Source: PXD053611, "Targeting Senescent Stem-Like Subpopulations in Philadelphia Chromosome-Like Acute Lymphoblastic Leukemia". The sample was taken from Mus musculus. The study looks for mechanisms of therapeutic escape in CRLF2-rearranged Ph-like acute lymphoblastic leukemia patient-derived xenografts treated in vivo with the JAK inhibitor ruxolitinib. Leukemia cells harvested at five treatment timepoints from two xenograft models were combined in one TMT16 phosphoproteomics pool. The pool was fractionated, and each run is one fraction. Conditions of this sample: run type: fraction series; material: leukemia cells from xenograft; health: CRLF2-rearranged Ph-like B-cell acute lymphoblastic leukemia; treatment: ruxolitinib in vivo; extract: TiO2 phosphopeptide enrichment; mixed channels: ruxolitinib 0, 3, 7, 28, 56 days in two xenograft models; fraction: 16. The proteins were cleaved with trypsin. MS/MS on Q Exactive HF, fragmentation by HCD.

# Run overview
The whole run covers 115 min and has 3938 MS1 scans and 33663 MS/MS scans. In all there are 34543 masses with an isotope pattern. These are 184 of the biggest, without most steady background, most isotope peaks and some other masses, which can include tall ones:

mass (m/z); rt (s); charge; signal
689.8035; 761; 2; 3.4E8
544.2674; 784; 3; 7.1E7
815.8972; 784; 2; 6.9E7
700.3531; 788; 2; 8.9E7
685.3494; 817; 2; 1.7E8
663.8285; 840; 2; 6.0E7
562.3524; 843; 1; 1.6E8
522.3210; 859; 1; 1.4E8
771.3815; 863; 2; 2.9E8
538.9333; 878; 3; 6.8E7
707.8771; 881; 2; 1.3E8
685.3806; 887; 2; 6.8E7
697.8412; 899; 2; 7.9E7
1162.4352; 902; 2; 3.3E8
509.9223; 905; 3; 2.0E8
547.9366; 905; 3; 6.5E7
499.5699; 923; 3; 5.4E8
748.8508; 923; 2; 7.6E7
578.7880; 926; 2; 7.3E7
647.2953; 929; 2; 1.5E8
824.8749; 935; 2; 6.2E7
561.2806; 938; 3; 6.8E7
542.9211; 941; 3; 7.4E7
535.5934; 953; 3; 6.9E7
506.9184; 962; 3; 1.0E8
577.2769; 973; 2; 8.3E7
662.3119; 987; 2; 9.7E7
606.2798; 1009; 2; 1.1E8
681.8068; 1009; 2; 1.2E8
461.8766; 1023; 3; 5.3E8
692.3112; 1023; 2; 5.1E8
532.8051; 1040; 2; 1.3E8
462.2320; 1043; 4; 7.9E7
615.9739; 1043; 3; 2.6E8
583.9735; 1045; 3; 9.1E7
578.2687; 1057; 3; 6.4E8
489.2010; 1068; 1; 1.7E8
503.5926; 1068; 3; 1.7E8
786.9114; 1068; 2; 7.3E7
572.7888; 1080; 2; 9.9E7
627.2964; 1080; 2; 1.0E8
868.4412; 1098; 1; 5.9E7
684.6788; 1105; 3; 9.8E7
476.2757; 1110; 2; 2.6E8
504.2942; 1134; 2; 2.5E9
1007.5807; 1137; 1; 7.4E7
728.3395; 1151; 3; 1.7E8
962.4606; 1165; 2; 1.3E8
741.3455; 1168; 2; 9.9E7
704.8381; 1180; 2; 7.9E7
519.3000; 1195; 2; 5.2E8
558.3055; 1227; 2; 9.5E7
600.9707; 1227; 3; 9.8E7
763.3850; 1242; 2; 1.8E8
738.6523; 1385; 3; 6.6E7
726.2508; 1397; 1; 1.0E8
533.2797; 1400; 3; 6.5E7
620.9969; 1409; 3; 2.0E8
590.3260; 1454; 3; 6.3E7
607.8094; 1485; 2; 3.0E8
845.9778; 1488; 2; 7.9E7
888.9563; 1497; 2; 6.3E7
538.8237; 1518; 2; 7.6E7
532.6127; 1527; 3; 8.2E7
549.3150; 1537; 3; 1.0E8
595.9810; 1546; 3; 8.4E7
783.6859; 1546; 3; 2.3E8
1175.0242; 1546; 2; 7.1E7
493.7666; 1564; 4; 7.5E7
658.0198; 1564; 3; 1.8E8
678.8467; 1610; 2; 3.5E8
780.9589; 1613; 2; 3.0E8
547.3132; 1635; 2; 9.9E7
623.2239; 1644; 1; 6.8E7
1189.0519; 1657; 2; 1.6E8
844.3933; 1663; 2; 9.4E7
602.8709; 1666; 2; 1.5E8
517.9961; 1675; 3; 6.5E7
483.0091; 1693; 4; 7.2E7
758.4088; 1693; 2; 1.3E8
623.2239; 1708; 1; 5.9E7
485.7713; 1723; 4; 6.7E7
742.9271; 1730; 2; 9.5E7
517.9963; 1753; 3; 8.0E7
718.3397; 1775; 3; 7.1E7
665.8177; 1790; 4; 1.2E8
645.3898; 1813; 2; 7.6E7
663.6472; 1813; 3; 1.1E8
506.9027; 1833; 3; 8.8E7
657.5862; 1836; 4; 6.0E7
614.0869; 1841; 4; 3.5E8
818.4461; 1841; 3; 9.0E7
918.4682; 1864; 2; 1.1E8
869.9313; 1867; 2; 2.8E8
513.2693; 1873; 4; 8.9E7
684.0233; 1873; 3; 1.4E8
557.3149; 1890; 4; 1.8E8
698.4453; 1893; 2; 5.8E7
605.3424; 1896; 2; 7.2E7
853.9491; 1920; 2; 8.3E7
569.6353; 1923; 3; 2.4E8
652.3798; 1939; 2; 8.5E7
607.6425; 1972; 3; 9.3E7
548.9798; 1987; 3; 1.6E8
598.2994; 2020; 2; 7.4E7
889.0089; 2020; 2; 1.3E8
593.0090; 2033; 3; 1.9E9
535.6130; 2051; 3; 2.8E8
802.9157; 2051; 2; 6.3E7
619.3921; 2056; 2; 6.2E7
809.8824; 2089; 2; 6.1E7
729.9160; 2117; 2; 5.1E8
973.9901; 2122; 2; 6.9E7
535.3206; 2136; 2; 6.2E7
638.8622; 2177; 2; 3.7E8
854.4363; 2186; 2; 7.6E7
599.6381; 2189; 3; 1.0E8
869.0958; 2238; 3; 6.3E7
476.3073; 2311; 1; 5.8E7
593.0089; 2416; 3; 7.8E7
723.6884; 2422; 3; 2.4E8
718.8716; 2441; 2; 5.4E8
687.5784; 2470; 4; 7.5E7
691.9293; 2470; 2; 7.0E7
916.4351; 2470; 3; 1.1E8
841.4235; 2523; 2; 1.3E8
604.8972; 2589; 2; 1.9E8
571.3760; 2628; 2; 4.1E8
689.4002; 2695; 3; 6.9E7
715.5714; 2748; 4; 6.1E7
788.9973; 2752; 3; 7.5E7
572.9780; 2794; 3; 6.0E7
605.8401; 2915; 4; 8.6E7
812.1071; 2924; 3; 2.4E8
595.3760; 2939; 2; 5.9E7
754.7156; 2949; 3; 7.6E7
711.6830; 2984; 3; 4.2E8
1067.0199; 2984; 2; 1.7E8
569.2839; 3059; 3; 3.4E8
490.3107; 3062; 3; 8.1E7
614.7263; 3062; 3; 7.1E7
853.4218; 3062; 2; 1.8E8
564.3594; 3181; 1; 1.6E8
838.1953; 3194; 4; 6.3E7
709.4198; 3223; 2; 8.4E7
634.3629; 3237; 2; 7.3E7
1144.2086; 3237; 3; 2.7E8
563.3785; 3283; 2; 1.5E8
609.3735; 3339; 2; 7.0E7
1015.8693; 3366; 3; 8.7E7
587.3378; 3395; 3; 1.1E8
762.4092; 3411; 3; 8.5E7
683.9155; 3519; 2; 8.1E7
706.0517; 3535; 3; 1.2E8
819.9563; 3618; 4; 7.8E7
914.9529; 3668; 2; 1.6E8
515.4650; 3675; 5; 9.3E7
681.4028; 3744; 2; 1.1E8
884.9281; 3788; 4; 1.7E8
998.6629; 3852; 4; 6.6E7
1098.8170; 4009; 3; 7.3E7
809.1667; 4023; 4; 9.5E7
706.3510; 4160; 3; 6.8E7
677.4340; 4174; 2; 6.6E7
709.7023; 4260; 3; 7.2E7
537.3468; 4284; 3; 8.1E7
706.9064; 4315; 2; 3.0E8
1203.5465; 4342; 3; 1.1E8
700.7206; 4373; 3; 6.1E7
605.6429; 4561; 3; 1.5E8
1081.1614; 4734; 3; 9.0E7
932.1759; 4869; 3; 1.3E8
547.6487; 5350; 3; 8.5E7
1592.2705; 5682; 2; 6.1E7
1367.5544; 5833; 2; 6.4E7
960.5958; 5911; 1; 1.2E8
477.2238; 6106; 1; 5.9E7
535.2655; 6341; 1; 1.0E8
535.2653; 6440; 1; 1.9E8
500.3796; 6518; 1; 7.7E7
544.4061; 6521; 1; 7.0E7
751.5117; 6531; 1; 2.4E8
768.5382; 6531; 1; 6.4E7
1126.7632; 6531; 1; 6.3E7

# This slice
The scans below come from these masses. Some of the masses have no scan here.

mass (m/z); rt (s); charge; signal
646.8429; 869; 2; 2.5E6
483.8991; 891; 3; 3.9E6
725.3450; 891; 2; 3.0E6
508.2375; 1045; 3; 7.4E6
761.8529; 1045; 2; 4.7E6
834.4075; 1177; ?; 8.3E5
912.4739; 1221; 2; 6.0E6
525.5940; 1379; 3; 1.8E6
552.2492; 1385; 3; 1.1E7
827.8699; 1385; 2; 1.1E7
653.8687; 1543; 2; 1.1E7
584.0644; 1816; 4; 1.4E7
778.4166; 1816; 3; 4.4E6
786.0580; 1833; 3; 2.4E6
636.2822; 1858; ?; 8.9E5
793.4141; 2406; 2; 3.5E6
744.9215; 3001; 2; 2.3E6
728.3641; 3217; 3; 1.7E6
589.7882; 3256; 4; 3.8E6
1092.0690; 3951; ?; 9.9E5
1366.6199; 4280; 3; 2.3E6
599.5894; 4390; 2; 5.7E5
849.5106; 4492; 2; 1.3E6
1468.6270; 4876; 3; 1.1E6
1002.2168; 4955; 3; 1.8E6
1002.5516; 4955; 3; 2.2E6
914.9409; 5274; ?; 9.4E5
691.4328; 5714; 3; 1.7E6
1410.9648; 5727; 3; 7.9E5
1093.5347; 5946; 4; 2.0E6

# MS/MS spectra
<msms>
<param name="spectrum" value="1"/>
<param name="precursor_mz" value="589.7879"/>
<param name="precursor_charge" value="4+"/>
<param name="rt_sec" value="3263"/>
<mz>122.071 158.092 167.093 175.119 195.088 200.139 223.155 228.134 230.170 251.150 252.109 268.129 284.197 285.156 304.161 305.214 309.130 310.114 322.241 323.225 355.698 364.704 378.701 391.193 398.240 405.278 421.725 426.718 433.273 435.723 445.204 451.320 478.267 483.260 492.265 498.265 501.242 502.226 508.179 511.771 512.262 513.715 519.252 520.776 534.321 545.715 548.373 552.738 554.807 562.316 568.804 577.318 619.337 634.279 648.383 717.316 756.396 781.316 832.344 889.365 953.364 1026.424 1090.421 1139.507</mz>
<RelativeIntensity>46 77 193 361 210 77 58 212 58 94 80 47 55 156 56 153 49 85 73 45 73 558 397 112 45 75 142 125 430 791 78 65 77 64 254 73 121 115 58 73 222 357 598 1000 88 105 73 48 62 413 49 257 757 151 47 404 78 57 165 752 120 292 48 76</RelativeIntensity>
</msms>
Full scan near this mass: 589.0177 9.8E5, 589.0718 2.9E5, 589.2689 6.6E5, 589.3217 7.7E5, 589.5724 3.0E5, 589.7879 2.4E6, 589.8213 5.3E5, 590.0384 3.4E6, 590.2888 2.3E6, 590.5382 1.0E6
Ions assigned: 158.092 [y1-NH3], 167.093 [int(GH-CO)], 175.119 [y1], 195.088 [int(GH)], 200.139 [int(NL-CO)], 223.155 [int(LH-CO)], 228.134 [int(NL)], 251.150 [int(LH)], 252.109 [int(HN)], 284.197 [int(LGL)], 285.156 [int(NLG)], 304.161 [y2], 305.214 [tag ion], 309.130 [y5-NH3^2], 310.114 [int(HGD)], 378.701 [b4^2], 391.193 [y3], 398.240 [int(NLGL)], 405.278 [a1], 426.718 [b5-H2O^2], 433.273 [b1], 435.723 [b5^2], 483.260 [b6-H2O^2], 492.265 [b6^2], 501.242 [y4-H2O], 502.226 [y4-NH3], 511.771 [b7-H2O^2], 512.262 [b7-NH3^2], 513.715 [y9-CH4SO^2], 519.252 [y4], 520.776 [b7^2], 534.321 [a2], 545.715 [y9^2], 562.316 [b2], 568.804 [b8-NH3^2], 577.318 [b8^2], 619.337 [b3], 634.279 [y5], 717.316 [y6-CH4SO], 756.396 [b4], 781.316 [y6], 832.344 [y7-CH4SO], 889.365 [y8-CH4SO], 953.364 [y8], 1026.424 [y9-CH4SO], 1090.421 [y9], 1139.507 [y10-CH4SO]
Sequence: [+304.2071]-QEGHNLGLLHGDM[+15.9949]DQSER
Probability: 99%
Runners-up: -

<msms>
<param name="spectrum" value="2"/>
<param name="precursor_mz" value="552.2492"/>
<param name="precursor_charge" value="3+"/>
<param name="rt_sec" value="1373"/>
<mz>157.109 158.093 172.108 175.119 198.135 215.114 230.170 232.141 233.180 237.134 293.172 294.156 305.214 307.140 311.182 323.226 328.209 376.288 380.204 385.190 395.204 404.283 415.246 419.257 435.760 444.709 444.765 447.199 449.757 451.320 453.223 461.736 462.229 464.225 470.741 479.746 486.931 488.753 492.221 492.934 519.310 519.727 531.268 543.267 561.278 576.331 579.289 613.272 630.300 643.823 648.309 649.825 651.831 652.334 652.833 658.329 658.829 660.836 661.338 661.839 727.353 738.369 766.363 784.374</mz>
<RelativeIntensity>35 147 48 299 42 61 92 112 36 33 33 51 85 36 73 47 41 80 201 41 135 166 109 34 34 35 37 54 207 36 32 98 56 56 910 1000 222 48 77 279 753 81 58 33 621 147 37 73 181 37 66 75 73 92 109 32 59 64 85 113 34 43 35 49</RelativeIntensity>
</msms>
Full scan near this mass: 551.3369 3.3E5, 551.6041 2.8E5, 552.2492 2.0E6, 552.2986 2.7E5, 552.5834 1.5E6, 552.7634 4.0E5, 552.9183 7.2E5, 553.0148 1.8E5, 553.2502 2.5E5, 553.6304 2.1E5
Ions assigned: 157.109 [y1-H2O], 158.093 [y1-NH3], 175.119 [y1], 215.114 [y2-NH3], 232.141 [y2], 305.214 [tag ion], 311.182 [int(GPR)], 376.288 [a1], 395.204 [y3], 404.283 [b1], 415.246 [b5^2], 449.757 [b6-H3PO4^2], 464.225 [y4-H3PO4], 519.310 [b2], 519.727 [y9-H3PO4^2], 561.278 [y5-H3PO4], 576.331 [b3]
Sequence: [+304.2071]-VDGPRS[+79.9663]PS[+79.9663]YGR
Probability: 99%
Runners-up: -

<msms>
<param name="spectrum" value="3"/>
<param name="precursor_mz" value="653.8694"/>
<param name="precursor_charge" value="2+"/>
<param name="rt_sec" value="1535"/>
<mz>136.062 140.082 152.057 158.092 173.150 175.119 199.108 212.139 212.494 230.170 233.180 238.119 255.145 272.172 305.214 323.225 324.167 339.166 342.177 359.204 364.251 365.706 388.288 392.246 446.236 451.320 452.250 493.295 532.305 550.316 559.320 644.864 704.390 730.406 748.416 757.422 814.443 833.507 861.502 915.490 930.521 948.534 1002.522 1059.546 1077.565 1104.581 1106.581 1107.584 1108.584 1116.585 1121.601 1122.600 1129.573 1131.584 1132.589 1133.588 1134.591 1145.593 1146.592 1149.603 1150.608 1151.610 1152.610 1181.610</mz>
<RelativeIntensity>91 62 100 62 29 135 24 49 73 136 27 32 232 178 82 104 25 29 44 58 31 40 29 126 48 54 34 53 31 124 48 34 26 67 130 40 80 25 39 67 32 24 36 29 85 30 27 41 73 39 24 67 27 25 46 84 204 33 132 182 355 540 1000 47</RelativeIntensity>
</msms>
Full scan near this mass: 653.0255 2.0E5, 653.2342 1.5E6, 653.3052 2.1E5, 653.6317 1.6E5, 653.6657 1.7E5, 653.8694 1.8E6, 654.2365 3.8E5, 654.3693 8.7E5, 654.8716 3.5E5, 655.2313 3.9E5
Ions assigned: 158.092 [y1-NH3], 175.119 [y1], 255.145 [y2-NH3], 272.172 [y2], 305.214 [tag ion], 342.177 [y3-NH3], 359.204 [y3], 364.251 [a1], 392.246 [b1], 446.236 [y4], 493.295 [b2], 532.305 [b3-H2O], 550.316 [b3], 559.320 [y5], 644.864 [p-H2O^2], 730.406 [b5-H2O], 748.416 [b5], 757.422 [y7], 814.443 [y8], 833.507 [a6], 861.502 [b6], 915.490 [y9], 930.521 [b7-H2O], 948.534 [b7]
Sequence: [+304.2071]-STGPTLSSPR
Probability: 99%
Runners-up: -

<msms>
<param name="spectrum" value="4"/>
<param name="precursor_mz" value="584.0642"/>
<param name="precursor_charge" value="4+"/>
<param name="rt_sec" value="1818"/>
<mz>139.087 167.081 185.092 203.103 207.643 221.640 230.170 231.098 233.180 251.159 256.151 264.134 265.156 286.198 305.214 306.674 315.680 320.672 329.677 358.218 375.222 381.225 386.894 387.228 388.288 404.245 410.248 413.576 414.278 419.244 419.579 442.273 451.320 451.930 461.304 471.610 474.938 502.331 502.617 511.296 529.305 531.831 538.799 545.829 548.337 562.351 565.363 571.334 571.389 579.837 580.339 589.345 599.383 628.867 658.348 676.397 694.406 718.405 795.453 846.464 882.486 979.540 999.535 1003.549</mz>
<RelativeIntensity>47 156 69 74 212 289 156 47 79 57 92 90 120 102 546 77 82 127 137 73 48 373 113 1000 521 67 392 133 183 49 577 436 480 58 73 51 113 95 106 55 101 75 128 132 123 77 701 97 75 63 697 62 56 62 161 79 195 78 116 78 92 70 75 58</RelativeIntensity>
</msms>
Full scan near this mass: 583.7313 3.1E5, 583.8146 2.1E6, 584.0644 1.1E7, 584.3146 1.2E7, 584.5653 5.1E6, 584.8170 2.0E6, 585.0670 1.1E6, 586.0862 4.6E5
Ions assigned: 167.081 [int(PS-H2O)], 185.092 [int(PS)], 203.103 [int(TE-CO)], 221.640 [b1^2], 231.098 [int(TE)], 256.151 [b2-H2O^2], 265.156 [b2^2], 305.214 [tag ion], 320.672 [b3-H2O^2], 329.677 [b3^2], 414.278 [a1], 442.273 [b1], 451.320 [y1], 511.296 [b2-H2O], 529.305 [b2], 538.799 [y7^2], 545.829 [b4^2], 548.337 [y2-NH3], 562.351 [int(EK[+304.2071])], 565.363 [y2], 580.339 [b5-H3PO4^2], 628.867 [b6-H3PO4^2], 658.348 [b3], 676.397 [y3-H2O], 694.406 [y3], 795.453 [y4], 882.486 [y5], 979.540 [y6]
Sequence: [+304.2071]-HSEK[+304.2071]S[+79.9663]PPSTENK[+304.2071]
Probability: 99%
Runners-up: -

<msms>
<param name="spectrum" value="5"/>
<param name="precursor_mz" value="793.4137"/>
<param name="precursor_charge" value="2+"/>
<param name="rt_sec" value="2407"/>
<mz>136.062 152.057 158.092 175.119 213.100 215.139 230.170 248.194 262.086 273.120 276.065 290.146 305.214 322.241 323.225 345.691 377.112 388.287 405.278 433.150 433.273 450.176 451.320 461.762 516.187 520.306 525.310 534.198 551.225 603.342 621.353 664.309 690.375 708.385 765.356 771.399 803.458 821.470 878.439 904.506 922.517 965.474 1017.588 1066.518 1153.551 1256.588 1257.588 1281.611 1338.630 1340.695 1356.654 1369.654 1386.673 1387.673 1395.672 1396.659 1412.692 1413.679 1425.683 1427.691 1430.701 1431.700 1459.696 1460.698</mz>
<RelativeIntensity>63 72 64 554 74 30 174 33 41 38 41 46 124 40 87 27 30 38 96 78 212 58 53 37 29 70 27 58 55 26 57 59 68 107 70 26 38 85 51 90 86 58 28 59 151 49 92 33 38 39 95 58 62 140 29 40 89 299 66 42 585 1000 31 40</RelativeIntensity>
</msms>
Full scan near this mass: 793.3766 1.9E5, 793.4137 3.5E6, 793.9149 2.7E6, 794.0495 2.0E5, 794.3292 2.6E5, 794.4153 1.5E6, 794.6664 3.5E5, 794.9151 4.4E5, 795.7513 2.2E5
Ions assigned: 158.092 [y1-NH3], 175.119 [y1], 273.120 [y2-NH3], 290.146 [y2], 305.214 [tag ion], 377.112 [int(TC[+57.0215]D)], 405.278 [a1], 433.150 [y3-NH3], 433.273 [b1], 450.176 [y3], 520.306 [b2], 534.198 [y4-NH3], 551.225 [y4], 603.342 [b3-H2O], 621.353 [b3], 664.309 [y5], 690.375 [b4-H2O], 708.385 [b4], 765.356 [y6], 803.458 [b5-H2O], 821.470 [b5], 878.439 [y7], 904.506 [b6-H2O], 922.517 [b6], 965.474 [y8], 1017.588 [b7-H2O], 1066.518 [y9], 1153.551 [y10]
Sequence: [+304.2071]-QSTSLTLTC[+57.0215]DR
Probability: 99%
Runners-up: -

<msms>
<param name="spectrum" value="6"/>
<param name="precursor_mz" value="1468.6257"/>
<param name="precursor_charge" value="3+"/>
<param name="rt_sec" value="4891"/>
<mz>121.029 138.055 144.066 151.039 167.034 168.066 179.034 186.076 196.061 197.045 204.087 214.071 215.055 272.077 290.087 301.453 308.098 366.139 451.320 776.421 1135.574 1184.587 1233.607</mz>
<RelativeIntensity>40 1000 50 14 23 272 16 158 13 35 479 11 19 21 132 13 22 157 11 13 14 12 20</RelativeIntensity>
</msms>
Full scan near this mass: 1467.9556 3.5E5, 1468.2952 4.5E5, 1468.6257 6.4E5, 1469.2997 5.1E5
Ions assigned: nothing assigned
Sequence: none found

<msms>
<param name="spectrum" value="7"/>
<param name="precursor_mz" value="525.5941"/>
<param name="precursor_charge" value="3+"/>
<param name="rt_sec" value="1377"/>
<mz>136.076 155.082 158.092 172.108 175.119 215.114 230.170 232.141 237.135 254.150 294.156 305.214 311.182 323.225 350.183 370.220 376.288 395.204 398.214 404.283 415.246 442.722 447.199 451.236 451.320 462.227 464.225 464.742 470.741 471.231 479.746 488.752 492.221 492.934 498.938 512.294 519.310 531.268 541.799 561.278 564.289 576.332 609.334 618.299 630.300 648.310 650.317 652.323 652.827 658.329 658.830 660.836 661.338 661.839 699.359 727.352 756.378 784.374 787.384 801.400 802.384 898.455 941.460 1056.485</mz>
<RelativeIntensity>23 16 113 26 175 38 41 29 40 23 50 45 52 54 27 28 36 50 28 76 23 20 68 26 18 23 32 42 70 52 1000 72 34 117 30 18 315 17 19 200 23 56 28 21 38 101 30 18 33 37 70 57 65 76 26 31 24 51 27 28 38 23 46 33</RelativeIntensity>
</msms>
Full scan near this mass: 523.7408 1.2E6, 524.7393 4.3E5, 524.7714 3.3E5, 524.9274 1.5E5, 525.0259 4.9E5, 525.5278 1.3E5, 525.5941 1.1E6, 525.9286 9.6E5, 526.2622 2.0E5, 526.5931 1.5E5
Compared with scan 2, the neutral mass is about 79.97 Da lighter. Recurring here: scan 2's b1, b2, b3, b5^2, y1, y2 and y3.
Ions assigned: 136.076 [imm. Y], 155.082 [int(GP)], 158.092 [y1-NH3], 175.119 [y1], 215.114 [y2-NH3], 232.141 [y2], 305.214 [tag ion], 311.182 [int(GPR)], 376.288 [a1], 395.204 [y3], 398.214 [int(GPRS)], 404.283 [b1], 415.246 [b5^2], 451.236 [y8-H3PO4^2], 464.225 [y4-H3PO4], 479.746 [y9-H3PO4^2], 492.934 [p-H3PO4^3], 519.310 [b2], 541.799 [b8-H3PO4^2], 561.278 [y5-H3PO4], 576.332 [b3], 648.310 [y6-H3PO4]
Sequence: [+304.2071]-VDGPRSPS[+79.9663]YGR
Probability: 90%
Runners-up: [+304.2071]-VDGPRS[+79.9663]PSYGR 10%

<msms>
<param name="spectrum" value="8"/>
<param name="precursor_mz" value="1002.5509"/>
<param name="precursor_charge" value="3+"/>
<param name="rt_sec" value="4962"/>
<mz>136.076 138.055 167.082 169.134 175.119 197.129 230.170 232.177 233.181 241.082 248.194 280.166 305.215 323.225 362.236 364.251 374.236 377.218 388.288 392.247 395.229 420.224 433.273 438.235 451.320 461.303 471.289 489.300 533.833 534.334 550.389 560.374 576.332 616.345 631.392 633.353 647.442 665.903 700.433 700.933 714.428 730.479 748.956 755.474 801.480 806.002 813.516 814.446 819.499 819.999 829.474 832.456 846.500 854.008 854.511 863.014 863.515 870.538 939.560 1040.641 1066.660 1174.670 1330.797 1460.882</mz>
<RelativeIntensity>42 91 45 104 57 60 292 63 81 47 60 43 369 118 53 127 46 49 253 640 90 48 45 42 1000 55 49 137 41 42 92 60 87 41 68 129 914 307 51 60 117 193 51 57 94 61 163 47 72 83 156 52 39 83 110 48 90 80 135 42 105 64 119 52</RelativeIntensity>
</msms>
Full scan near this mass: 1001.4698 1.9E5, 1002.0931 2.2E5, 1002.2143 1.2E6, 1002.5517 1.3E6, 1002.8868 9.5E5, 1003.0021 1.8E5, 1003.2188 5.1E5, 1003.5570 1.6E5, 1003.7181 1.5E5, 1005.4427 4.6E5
Ions assigned: 169.134 [int(PV-CO)], 197.129 [int(PV)], 305.215 [tag ion], 364.251 [a1], 392.247 [b1], 395.229 [int(PPLS)], 438.235 [int(PSGPV)], 451.320 [y1], 461.303 [a2], 471.289 [b2-H2O], 489.300 [b2], 550.389 [y2], 576.332 [b3], 631.392 [b7^2], 633.353 [b4], 647.442 [y3], 665.903 [b8-H3PO4^2], 714.428 [b9-H3PO4^2], 730.479 [y4-H3PO4], 801.480 [a6], 819.499 [b11-H3PO4^2], 819.999 [b11-H3PO4^2 13C], 829.474 [b6], 863.014 [b12-H3PO4^2], 863.515 [b12-H3PO4^2 13C], 870.538 [int(PSGPVK[+304.2071])], 1330.797 [b8-H3PO4]
Sequence: [+304.2071]-SPSGPVK[+304.2071]S[+79.9663]PPLSPVGTT[+79.9663]PVK[+304.2071] picked at isotope +1
Probability: 90%
Runners-up: -

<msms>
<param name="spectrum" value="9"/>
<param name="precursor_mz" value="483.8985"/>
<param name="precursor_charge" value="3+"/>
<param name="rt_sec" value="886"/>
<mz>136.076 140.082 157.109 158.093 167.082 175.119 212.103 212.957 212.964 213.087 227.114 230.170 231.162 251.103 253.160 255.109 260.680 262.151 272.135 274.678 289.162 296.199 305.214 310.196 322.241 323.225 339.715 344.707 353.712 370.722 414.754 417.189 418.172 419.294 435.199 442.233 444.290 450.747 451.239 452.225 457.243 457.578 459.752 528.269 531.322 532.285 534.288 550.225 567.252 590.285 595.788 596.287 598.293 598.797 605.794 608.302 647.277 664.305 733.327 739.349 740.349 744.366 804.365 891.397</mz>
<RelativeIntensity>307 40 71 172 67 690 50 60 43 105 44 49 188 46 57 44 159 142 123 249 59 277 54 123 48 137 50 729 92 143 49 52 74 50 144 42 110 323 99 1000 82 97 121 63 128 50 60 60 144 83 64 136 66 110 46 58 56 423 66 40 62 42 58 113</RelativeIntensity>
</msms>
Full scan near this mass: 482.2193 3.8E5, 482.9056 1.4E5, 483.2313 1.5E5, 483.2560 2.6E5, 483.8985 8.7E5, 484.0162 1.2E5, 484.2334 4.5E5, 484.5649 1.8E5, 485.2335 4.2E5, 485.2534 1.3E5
Ions assigned: 136.076 [imm. Y], 157.109 [y1-H2O], 158.093 [y1-NH3], 175.119 [y1], 213.087 [int(PD)], 231.162 [b1^2], 272.135 [y2-NH3], 274.678 [b2^2], 289.162 [y2], 305.214 [tag ion], 310.196 [b3^2], 344.707 [b4-H3PO4^2], 435.199 [y3-NH3], 450.747 [b6-H3PO4^2], 451.239 [p-H3PO4^3], 452.225 [y3], 531.322 [b2-NH3], 550.225 [y4-NH3], 567.252 [y4], 647.277 [y5-NH3], 664.305 [y5], 733.327 [y6-H3PO4], 804.365 [y7-H3PO4], 891.397 [y8-H3PO4]
Sequence: [+304.2071]-RSAS[+79.9663]PDYNR
Probability: 99%
Runners-up: -

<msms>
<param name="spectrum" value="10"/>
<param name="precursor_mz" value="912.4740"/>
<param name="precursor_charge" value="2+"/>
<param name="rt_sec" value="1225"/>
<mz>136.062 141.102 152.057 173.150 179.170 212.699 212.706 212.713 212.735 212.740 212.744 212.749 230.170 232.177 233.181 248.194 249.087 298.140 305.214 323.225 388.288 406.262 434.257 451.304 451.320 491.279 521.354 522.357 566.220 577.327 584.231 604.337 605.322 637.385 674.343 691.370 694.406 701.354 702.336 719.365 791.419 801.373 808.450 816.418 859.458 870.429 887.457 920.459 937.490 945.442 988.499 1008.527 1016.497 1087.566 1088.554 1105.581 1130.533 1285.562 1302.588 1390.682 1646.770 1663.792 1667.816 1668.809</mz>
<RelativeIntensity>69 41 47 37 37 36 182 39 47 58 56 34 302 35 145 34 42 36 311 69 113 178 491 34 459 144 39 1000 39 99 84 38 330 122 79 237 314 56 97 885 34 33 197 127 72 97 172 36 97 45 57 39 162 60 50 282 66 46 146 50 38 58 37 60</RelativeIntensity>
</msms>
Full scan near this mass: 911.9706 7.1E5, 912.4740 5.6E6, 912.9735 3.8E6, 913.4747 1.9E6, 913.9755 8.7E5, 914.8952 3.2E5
Ions assigned: 298.140 [int(PAE)], 305.214 [tag ion], 451.320 [y1], 491.279 [b2], 522.357 [y2], 577.327 [a3], 584.231 [int(PAENGD)], 605.322 [b3], 637.385 [y3], 691.370 [a4], 694.406 [y4], 701.354 [b4-H2O], 702.336 [b4-NH3], 719.365 [b4], 791.419 [y5-NH3], 808.450 [y5], 816.418 [b5], 859.458 [a6], 870.429 [b6-NH3], 887.457 [b6], 920.459 [y6-NH3], 937.490 [y6], 988.499 [a7], 1008.527 [y7], 1016.497 [b7], 1087.566 [y8-H2O], 1088.554 [y8-NH3], 1105.581 [y8], 1130.533 [b8], 1285.562 [b10-NH3], 1302.588 [b10]
Sequence: [+304.2071]-DANNPAENGDAK[+304.2071]
Probability: 99%
Runners-up: -

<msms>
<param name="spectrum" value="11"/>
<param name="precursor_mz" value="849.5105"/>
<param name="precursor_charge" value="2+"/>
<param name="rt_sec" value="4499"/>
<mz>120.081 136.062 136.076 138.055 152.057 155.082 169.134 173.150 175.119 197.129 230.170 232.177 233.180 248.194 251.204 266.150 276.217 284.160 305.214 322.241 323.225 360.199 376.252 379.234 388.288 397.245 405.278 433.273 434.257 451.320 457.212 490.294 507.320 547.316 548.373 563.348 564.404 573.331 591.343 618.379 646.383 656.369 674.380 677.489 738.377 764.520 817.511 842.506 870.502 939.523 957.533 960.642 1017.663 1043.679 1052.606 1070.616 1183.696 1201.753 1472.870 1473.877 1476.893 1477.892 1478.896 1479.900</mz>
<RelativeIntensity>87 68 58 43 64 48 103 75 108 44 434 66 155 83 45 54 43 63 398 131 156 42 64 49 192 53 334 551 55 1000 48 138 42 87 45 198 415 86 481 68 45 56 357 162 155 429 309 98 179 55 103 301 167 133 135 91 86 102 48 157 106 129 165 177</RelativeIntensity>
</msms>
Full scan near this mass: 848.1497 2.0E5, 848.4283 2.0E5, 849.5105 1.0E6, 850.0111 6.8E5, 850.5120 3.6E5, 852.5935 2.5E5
Ions assigned: 169.134 [int(PV-CO)], 197.129 [int(PV)], 266.150 [int(PVS-H2O)], 284.160 [int(PVS)], 305.214 [tag ion], 397.245 [int(PVSL)], 405.278 [a1], 433.273 [b1], 451.320 [y1], 490.294 [b2], 563.348 [a3], 564.404 [y2], 573.331 [b3-H2O], 591.343 [b3], 674.380 [b4-CH4SO], 677.489 [y3], 738.377 [b4], 764.520 [y4], 817.511 [p-CH4SO^2], 870.502 [b6-CH4SO], 957.533 [b7-CH4SO], 960.642 [y6], 1043.679 [y7-CH4SO], 1070.616 [b8-CH4SO], 1183.696 [b9-CH4SO], 1201.753 [y9-CH4SO]
Sequence: [+304.2071]-QGTM[+15.9949]PVSLLK[+304.2071]
Probability: 99%
Runners-up: -

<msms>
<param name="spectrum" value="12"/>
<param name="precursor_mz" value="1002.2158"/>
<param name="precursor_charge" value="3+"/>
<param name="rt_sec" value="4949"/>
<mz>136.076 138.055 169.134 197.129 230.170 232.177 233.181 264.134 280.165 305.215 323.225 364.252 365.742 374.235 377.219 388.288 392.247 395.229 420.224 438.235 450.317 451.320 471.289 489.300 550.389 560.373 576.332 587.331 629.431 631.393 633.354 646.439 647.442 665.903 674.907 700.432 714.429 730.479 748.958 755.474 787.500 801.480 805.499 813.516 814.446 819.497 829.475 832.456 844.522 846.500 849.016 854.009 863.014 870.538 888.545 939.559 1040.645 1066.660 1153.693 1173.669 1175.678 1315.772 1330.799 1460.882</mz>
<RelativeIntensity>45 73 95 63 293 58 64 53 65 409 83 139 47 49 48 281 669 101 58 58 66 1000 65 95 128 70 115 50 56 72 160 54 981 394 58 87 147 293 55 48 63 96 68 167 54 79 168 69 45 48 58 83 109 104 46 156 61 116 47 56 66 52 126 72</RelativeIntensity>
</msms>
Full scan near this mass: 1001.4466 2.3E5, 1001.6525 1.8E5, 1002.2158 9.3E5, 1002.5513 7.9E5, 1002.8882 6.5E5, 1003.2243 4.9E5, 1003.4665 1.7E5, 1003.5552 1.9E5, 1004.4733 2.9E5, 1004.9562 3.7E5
Ions assigned: 169.134 [int(PV-CO)], 197.129 [int(PV)], 305.215 [tag ion], 364.252 [a1], 365.742 [y4-H3PO4^2], 392.247 [b1], 395.229 [int(PPLS)], 438.235 [int(PSGPV)], 451.320 [y1], 471.289 [b2-H2O], 489.300 [b2], 550.389 [y2], 576.332 [b3], 629.431 [y3-H2O], 631.393 [b7^2], 633.354 [b4], 647.442 [y3], 665.903 [b8-H3PO4^2], 714.429 [b9-H3PO4^2], 730.479 [y4-H3PO4], 801.480 [a6], 819.497 [b11-H3PO4^2], 829.475 [b6], 863.014 [b12-H3PO4^2], 870.538 [int(PSGPVK[+304.2071])], 888.545 [y6-H3PO4], 1330.799 [b8-H3PO4]
Sequence: [+304.2071]-SPSGPVK[+304.2071]S[+79.9663]PPLSPVGTT[+79.9663]PVK[+304.2071]
Probability: 98%
Runners-up: -

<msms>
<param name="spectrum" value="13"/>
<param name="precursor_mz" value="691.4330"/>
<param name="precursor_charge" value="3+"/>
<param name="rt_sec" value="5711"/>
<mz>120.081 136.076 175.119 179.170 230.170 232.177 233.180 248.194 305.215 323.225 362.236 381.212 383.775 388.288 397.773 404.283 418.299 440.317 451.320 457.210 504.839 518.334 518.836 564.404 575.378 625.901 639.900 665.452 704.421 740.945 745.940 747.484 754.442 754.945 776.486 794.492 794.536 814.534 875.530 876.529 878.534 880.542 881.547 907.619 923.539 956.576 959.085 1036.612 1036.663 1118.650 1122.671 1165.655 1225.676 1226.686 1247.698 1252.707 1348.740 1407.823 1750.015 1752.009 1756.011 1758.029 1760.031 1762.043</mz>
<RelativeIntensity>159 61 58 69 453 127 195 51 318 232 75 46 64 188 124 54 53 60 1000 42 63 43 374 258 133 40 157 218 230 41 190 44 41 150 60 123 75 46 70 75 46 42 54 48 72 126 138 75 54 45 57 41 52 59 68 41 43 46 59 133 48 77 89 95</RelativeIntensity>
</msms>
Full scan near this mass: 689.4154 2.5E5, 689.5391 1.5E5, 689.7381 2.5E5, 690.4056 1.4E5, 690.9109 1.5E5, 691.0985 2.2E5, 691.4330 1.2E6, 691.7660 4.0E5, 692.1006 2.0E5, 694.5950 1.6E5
Ions assigned: 305.215 [tag ion], 451.320 [y1], 564.404 [y2], 575.378 [b5^2], 639.900 [b6^2], 665.452 [y3], 704.421 [b7^2], 745.940 [b8-H2O^2], 754.945 [b8^2], 776.486 [y4-H2O], 794.492 [y4], 923.539 [y5], 1407.823 [b7]
Sequence: [+304.2071]-EVLAK[+304.2071]EETLK[+304.2071]
Probability: 70%
Runners-up: -

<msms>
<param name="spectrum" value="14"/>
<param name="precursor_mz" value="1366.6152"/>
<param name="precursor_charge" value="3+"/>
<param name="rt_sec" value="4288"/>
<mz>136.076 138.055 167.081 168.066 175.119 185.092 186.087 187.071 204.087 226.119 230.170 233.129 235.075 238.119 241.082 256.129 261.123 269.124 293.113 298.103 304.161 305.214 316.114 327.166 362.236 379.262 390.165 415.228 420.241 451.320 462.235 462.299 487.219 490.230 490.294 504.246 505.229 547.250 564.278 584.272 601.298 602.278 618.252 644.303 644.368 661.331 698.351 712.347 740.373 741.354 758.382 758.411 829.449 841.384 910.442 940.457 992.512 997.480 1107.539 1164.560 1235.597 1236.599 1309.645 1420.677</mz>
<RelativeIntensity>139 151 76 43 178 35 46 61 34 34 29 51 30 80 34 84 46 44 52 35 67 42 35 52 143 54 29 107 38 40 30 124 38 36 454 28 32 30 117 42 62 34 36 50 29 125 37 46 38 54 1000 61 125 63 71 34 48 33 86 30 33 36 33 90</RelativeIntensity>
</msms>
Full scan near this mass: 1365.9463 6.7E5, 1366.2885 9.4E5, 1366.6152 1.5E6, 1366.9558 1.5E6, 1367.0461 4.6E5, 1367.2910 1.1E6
Ions assigned: 136.076 [imm. Y], 167.081 [int(PS-H2O)], 175.119 [y1], 185.092 [int(PS)], 186.087 [int(GQ)], 226.119 [int(QP)], 233.129 [int(PY-CO)], 235.075 [int(SM[+15.9949])], 238.119 [int(PSA-H2O)], 256.129 [int(PSA)], 261.123 [int(PY)], 293.113 [int(YE)], 304.161 [y2], 305.214 [tag ion], 327.166 [int(PSAA)], 362.236 [b1], 390.165 [int(PYE)], 462.299 [a2], 487.219 [int(PPYE)], 490.230 [int(PSAAY)], 490.294 [b2], 547.250 [y4-NH3], 564.278 [y4], 584.272 [int(PPPYE)], 644.303 [y5-NH3], 644.368 [b4], 661.331 [y5], 740.373 [y6-H2O], 741.354 [y6-NH3], 758.382 [y6]
Sequence: [+304.2071]-GQPGSAYDGTGQPSAAYLSM[+15.9949]SQGAVANANST[+79.9663]PPPYER
Probability: 20%
Runners-up: [+304.2071]-GQPGSAYDGTGQPSAAYLSM[+15.9949]SQGAVANANS[+79.9663]TPPPYER 15%; [+304.2071]-GQPGSAYDGTGQPSAAYLSM[+15.9949]S[+79.9663]QGAVANANSTPPPYER 5%; [+304.2071]-GQPGSAYDGTGQPSAAYLS[+79.9663]M[+15.9949]SQGAVANANSTPPPYER 5%

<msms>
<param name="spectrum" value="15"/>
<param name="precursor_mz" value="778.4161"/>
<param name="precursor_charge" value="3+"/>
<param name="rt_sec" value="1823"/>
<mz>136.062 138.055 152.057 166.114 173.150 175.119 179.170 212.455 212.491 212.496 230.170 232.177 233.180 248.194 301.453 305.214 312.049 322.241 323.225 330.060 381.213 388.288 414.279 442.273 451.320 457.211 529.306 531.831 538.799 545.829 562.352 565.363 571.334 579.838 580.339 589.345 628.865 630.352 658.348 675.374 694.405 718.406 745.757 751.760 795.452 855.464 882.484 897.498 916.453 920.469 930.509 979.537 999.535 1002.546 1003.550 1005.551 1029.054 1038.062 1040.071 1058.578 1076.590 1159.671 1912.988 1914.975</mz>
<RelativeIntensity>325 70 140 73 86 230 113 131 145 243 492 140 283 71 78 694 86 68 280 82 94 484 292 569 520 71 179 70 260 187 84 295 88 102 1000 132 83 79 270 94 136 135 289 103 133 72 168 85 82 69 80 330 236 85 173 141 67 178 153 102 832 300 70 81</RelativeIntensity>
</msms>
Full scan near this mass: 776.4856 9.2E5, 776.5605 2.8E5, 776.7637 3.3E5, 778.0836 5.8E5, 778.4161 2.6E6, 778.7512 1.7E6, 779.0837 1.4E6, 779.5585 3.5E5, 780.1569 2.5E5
Same neutral mass as scan 4, in a different charge state and at about the same time. Recurring here: that scan's b4^2, y1, y2, y3, y4, y5, y6 and y7^2.
Ions assigned: 305.214 [tag ion], 414.279 [a1], 442.273 [b1], 451.320 [y1], 529.306 [b2], 538.799 [y7^2], 545.829 [b4^2], 562.352 [int(EK[+304.2071])], 565.363 [y2], 580.339 [b5-H3PO4^2], 628.865 [b6-H3PO4^2], 630.352 [a3], 658.348 [b3], 694.405 [y3], 745.757 [p-H3PO4^3], 795.452 [y4], 882.484 [y5], 897.498 [y11-H3PO4^2], 979.537 [y6], 1058.578 [y7-H2O], 1076.590 [y7], 1159.671 [b5-H3PO4]
Sequence: [+304.2071]-HSEK[+304.2071]S[+79.9663]PPSTENK[+304.2071]
Probability: 99%
Runners-up: -

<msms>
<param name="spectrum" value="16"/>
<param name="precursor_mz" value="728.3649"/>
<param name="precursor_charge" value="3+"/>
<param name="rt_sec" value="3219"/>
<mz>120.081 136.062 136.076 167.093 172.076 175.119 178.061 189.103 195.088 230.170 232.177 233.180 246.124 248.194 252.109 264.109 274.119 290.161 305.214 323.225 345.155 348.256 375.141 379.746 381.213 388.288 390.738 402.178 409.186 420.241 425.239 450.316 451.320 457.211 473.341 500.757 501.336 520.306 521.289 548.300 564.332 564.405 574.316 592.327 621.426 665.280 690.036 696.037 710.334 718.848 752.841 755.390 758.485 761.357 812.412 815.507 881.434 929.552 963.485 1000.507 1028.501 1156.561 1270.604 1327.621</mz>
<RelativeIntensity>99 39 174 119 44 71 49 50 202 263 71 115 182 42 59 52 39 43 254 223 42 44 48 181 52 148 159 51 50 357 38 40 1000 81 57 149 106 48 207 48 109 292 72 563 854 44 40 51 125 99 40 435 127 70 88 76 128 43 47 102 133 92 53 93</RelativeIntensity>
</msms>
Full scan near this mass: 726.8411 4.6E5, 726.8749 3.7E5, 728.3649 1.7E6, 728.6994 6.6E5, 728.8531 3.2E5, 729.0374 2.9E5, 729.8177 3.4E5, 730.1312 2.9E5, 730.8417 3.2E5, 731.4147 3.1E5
Ions assigned: 120.081 [imm. F], 136.076 [imm. Y], 167.093 [int(GH-CO)], 195.088 [int(GH)], 252.109 [int(GHG)], 305.214 [tag ion], 379.746 [y4^2], 420.241 [b1], 451.320 [y1], 521.289 [b2], 564.332 [a3], 564.405 [y2], 574.316 [b3-H2O], 592.327 [b3], 621.426 [y3], 755.390 [b4], 758.485 [y4], 761.357 [b12-H3PO4^2], 812.412 [b5], 815.507 [y5], 881.434 [b6-H3PO4], 929.552 [y6], 1028.501 [b7-H3PO4], 1156.561 [b8-H3PO4], 1270.604 [b9-H3PO4], 1327.621 [b10-H3PO4]
Sequence: [+304.2071]-DTAYGS[+79.9663]FQNGHGIK[+304.2071]
Probability: 99%
Runners-up: -

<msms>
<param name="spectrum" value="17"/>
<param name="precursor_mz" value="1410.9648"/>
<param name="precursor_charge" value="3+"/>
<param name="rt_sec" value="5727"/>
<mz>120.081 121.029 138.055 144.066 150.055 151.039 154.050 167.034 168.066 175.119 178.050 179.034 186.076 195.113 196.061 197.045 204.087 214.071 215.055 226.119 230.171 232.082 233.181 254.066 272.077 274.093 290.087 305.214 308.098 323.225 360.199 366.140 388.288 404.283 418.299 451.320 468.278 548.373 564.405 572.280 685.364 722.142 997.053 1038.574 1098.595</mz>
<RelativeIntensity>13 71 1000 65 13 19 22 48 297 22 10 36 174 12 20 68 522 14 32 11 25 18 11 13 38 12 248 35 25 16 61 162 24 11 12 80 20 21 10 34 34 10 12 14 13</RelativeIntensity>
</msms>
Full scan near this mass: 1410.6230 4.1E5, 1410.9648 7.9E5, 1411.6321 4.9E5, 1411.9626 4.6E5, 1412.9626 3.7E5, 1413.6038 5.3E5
Ions assigned: 138.055 [HexNAc fragment oxonium], 144.066 [HexNAc fragment oxonium], 168.066 [HexNAc-2H2O oxonium], 175.119 [y1], 186.076 [HexNAc-H2O oxonium], 204.087 [HexNAc oxonium], 290.087 [NeuGc-H2O oxonium], 305.214 [tag ion], 308.098 [NeuGc oxonium], 360.199 [y3], 366.140 [HexHexNAc oxonium], 468.278 [b1], 572.280 [y5], 685.364 [y6], 997.053 [Y0^2], 1098.595 [Y1^2]
Sequence: [+304.2071]-YTGN[+2236.7623]ASALLILPDQGR picked at isotope +1
Probability: 90%
Runners-up: -

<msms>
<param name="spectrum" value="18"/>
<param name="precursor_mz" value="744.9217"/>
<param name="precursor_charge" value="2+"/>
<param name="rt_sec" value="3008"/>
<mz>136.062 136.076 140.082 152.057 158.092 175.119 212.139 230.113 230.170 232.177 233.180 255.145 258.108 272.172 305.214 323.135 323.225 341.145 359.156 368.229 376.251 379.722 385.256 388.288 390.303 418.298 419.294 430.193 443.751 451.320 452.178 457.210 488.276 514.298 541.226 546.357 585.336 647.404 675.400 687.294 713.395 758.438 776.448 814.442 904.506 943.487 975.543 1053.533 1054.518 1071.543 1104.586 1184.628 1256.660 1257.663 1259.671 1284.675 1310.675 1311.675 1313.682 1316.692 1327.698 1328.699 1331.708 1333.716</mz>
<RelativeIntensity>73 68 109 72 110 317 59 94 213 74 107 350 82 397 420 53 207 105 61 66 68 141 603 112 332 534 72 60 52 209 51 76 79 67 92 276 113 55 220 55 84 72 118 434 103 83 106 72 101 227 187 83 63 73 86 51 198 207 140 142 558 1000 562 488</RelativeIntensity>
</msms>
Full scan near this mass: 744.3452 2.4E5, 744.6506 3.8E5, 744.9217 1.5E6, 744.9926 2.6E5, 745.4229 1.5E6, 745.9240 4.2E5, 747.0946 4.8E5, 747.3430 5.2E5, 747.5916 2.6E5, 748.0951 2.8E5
Ions assigned: 158.092 [y1-NH3], 175.119 [y1], 230.113 [int(TQ)], 255.145 [y2-NH3], 258.108 [int(QE)], 272.172 [y2], 305.214 [tag ion], 341.145 [int(QET-H2O)], 359.156 [int(QET)], 368.229 [y3-NH3], 385.256 [y3], 390.303 [a1], 418.298 [b1], 430.193 [int(ETQA)], 514.298 [y4], 546.357 [b2], 585.336 [y5], 647.404 [a3], 675.400 [b3], 713.395 [y6], 758.438 [b4-H2O], 776.448 [b4], 814.442 [y7], 904.506 [b5], 943.487 [y8], 975.543 [b6], 1053.533 [y9-H2O], 1054.518 [y9-NH3], 1071.543 [y9], 1104.586 [b7]
Sequence: [+304.2071]-IQETQAELPR
Probability: 99%
Runners-up: -

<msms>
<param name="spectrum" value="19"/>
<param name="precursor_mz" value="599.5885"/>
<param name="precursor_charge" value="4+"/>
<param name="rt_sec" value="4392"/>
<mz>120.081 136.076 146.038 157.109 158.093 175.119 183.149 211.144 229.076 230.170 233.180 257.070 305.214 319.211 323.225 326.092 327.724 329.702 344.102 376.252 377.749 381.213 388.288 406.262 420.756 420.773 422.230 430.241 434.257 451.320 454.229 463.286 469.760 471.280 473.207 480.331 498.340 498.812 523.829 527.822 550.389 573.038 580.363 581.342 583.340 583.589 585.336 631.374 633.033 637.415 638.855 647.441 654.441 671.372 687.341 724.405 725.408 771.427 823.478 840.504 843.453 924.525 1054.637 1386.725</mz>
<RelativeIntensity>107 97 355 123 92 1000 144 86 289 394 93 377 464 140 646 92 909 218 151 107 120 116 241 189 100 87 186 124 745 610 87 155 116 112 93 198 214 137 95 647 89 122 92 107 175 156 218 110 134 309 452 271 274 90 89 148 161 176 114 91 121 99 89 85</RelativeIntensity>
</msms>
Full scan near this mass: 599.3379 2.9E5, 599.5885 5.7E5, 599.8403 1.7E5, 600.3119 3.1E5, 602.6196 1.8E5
Ions assigned: 157.109 [y1-H2O], 158.093 [y1-NH3], 175.119 [y1], 305.214 [tag ion], 319.211 [y5-NH3^2], 327.724 [y5^2], 406.262 [a1], 420.756 [y7^2], 434.257 [b1], 471.280 [y8^2], 480.331 [int(PLIR)], 527.822 [y9^2], 583.340 [p-CH4SO^4], 583.589 [p-CH4SO^4 13C], 585.336 [y10^2], 637.415 [y5-NH3], 654.441 [y5], 823.478 [y7-NH3], 840.504 [y7], 924.525 [y8-NH3], 1054.637 [y9]
Sequence: [+304.2071]-EPM[+15.9949]K[+304.2071]DDITGEPLIRR picked at isotope +1
Probability: 95%
Runners-up: -

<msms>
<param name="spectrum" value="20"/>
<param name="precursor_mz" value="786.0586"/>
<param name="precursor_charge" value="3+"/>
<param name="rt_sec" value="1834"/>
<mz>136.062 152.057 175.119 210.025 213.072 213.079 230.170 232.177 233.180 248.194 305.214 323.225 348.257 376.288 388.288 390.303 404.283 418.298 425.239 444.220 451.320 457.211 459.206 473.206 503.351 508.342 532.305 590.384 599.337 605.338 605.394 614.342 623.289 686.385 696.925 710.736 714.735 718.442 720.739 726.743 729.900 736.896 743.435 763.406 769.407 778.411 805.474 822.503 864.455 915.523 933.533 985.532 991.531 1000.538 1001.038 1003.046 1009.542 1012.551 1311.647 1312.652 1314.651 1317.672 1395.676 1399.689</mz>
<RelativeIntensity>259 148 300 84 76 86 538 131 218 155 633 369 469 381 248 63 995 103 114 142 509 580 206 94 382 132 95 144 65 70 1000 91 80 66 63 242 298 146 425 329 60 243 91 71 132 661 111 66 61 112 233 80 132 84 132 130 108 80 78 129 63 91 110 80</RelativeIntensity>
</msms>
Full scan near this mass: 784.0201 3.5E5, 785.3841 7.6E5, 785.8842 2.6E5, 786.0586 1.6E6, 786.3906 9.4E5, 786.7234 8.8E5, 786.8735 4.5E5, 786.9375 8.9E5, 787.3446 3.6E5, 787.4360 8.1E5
Ions assigned: 305.214 [tag ion], 376.288 [a1], 404.283 [b1], 451.320 [y1], 503.351 [b2], 508.342 [y2], 590.384 [b3], 605.394 [y3], 718.442 [b4], 805.474 [b5], 915.523 [b6-H2O], 933.533 [b6]
Sequence: [+304.2071]-VVSQSQPGSRSS[+79.9663]S[+79.9663]PGK[+304.2071]
Probability: 30%
Runners-up: [+304.2071]-VVSQSQPGS[+79.9663]RSSS[+79.9663]PGK[+304.2071] 25%; [+304.2071]-VVSQSQPGSRS[+79.9663]SS[+79.9663]PGK[+304.2071] 25%; [+304.2071]-VVSQSQPGSRS[+79.9663]S[+79.9663]SPGK[+304.2071] 5%

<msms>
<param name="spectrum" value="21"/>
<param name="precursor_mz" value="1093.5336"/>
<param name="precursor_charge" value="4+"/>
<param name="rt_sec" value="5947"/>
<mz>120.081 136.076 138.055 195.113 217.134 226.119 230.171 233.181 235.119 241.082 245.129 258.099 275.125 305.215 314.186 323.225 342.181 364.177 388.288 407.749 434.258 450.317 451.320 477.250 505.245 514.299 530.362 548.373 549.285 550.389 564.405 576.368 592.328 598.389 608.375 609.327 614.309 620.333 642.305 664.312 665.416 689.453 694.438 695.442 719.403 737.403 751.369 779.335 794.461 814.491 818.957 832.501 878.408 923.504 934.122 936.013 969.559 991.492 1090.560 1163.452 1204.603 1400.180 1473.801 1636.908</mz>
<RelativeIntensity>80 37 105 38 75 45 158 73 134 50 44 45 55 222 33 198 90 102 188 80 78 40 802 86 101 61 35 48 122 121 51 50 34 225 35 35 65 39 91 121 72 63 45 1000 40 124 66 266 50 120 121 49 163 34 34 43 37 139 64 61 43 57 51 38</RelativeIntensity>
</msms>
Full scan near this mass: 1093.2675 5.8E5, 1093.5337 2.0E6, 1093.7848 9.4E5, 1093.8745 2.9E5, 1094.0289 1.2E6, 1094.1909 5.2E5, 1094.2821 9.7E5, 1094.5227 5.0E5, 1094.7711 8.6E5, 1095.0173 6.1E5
Ions assigned: 120.081 [imm. F], 136.076 [imm. Y], 195.113 [int(PP)], 217.134 [int(PF-CO)], 235.119 [int(PH)], 245.129 [int(PF)], 275.125 [int(HH)], 305.215 [tag ion], 342.181 [int(PPF)], 434.258 [b1], 451.320 [y1], 505.245 [int(PPFY)], 530.362 [int(K[+304.2071]P)], 549.285 [b2], 598.389 [y2], 642.305 [int(PPFYH)], 664.312 [b3], 695.442 [y3], 737.403 [y9^2], 751.369 [b14^3], 779.335 [b4], 814.491 [y4-H2O], 818.957 [b9^2], 832.501 [y4], 878.408 [b5], 936.013 [b11^2], 969.559 [y5], 991.492 [b6], 1090.560 [b7], 1204.603 [b8], 1400.180 [b19-H3PO4^2], 1473.801 [y9], 1636.908 [b9]
Sequence: [+304.2071]-EDDDVIVNK[+304.2071]PHVS[+79.9663]DEEEEEPPFYHHPFK[+304.2071] picked at isotope +1
Probability: 99%
Runners-up: -

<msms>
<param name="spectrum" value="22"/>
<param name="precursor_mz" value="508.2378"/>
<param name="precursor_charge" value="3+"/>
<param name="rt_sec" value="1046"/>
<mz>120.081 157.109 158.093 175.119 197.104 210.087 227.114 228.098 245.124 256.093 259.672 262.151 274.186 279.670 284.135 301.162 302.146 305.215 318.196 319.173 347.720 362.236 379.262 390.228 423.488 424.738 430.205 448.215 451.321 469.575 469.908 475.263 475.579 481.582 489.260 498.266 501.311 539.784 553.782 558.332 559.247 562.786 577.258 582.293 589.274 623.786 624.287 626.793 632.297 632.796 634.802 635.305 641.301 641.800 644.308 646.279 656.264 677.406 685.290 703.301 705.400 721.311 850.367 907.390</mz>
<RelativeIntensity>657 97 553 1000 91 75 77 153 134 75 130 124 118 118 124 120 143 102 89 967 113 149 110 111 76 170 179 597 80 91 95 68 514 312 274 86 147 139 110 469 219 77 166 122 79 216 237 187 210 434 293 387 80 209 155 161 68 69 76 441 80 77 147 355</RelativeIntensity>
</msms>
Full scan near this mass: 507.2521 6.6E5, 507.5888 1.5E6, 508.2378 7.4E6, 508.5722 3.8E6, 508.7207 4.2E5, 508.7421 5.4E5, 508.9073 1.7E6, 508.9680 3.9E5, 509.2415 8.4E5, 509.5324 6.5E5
Ions assigned: 120.081 [imm. F], 157.109 [y1-H2O], 158.093 [y1-NH3], 175.119 [y1], 245.124 [y2-NH3], 259.672 [b2^2], 262.151 [y2], 279.670 [b3-NH3^2], 301.162 [y3-H2O], 302.146 [y3-NH3], 305.215 [tag ion], 319.173 [y3], 362.236 [b1], 390.228 [b5^2], 424.738 [b6-H3PO4^2], 430.205 [y4-H2O], 448.215 [y4], 475.579 [p-H3PO4^3], 489.260 [b7-H3PO4^2], 501.311 [b2-NH3], 553.782 [b8-H3PO4^2], 558.332 [b3-NH3], 559.247 [y5-H2O], 577.258 [y5], 582.293 [b9-H3PO4^2], 646.279 [y6-H3PO4], 703.301 [y7-H3PO4], 705.400 [b4-NH3], 850.367 [y8-H3PO4], 907.390 [y9-H3PO4]
Sequence: [+304.2071]-GRGFGS[+79.9663]EEGSR
Probability: 99%
Runners-up: -

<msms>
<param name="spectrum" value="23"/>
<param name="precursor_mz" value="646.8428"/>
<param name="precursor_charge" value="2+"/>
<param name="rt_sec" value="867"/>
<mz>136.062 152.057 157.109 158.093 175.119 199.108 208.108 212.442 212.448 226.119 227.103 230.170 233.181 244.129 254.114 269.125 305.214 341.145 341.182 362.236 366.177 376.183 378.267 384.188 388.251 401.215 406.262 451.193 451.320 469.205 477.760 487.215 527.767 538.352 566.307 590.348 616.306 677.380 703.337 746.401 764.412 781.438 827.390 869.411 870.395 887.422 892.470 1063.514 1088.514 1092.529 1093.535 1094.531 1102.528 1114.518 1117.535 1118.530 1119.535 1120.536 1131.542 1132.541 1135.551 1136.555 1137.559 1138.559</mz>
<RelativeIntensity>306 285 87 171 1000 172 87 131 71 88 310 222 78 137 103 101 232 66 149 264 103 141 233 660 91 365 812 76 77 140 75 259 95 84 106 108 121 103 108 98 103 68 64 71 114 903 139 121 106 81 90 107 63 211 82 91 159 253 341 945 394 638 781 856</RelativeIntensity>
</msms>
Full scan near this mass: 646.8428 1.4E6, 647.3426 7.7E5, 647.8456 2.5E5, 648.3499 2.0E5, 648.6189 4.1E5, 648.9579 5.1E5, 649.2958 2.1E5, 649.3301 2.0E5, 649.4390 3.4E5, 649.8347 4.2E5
Ions assigned: 157.109 [y1-H2O], 158.093 [y1-NH3], 175.119 [y1], 305.214 [tag ion], 378.267 [a1], 384.188 [y3-NH3], 401.215 [y3], 406.262 [b1], 487.215 [int(PSSSQ)], 590.348 [b3], 616.306 [y5], 677.380 [b4], 703.337 [y6], 746.401 [b5-H2O], 764.412 [b5], 869.411 [y8-H2O], 870.395 [y8-NH3], 887.422 [y8], 892.470 [b6]
Sequence: [+304.2071]-TPSSSQPER
Probability: 99%
Runners-up: -

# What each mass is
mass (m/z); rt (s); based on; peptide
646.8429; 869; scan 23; [+304.2071]-TPSSSQPER
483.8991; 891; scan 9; [+304.2071]-RSAS[+79.9663]PDYNR
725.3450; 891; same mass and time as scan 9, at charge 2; [+304.2071]-RSAS[+79.9663]PDYNR
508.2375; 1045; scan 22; [+304.2071]-GRGFGS[+79.9663]EEGSR
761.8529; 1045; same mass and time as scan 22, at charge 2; [+304.2071]-GRGFGS[+79.9663]EEGSR
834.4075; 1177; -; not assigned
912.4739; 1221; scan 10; [+304.2071]-DANNPAENGDAK[+304.2071]
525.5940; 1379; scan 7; [+304.2071]-VDGPRSPS[+79.9663]YGR (site uncertain)
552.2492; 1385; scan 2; [+304.2071]-VDGPRS[+79.9663]PS[+79.9663]YGR
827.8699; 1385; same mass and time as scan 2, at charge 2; [+304.2071]-VDGPRS[+79.9663]PS[+79.9663]YGR
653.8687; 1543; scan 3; [+304.2071]-STGPTLSSPR
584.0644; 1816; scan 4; [+304.2071]-HSEK[+304.2071]S[+79.9663]PPSTENK[+304.2071]
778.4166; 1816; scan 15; [+304.2071]-HSEK[+304.2071]S[+79.9663]PPSTENK[+304.2071]
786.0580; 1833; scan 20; [+304.2071]-VVSQSQPGSRSS[+79.9663]S[+79.9663]PGK[+304.2071] (site uncertain)
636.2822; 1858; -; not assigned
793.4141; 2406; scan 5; [+304.2071]-QSTSLTLTC[+57.0215]DR
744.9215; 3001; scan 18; [+304.2071]-IQETQAELPR
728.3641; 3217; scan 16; [+304.2071]-DTAYGS[+79.9663]FQNGHGIK[+304.2071]
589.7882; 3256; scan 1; [+304.2071]-QEGHNLGLLHGDM[+15.9949]DQSER
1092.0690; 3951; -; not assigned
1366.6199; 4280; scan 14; [+304.2071]-GQPGSAYDGTGQPSAAYLSM[+15.9949]SQGAVANANST[+79.9663]PPPYER (only a guess)
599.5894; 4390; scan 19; [+304.2071]-EPM[+15.9949]K[+304.2071]DDITGEPLIRR picked at isotope +1
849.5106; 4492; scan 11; [+304.2071]-QGTM[+15.9949]PVSLLK[+304.2071]
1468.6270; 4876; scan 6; not assigned
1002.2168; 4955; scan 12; [+304.2071]-SPSGPVK[+304.2071]S[+79.9663]PPLSPVGTT[+79.9663]PVK[+304.2071]
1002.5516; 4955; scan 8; [+304.2071]-SPSGPVK[+304.2071]S[+79.9663]PPLSPVGTT[+79.9663]PVK[+304.2071] picked at isotope +1
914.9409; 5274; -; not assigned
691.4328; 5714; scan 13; [+304.2071]-EVLAK[+304.2071]EETLK[+304.2071] (uncertain)
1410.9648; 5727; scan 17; [+304.2071]-YTGN[+2236.7623]ASALLILPDQGR picked at isotope +1
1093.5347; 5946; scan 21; [+304.2071]-EDDDVIVNK[+304.2071]PHVS[+79.9663]DEEEEEPPFYHHPFK[+304.2071] picked at isotope +1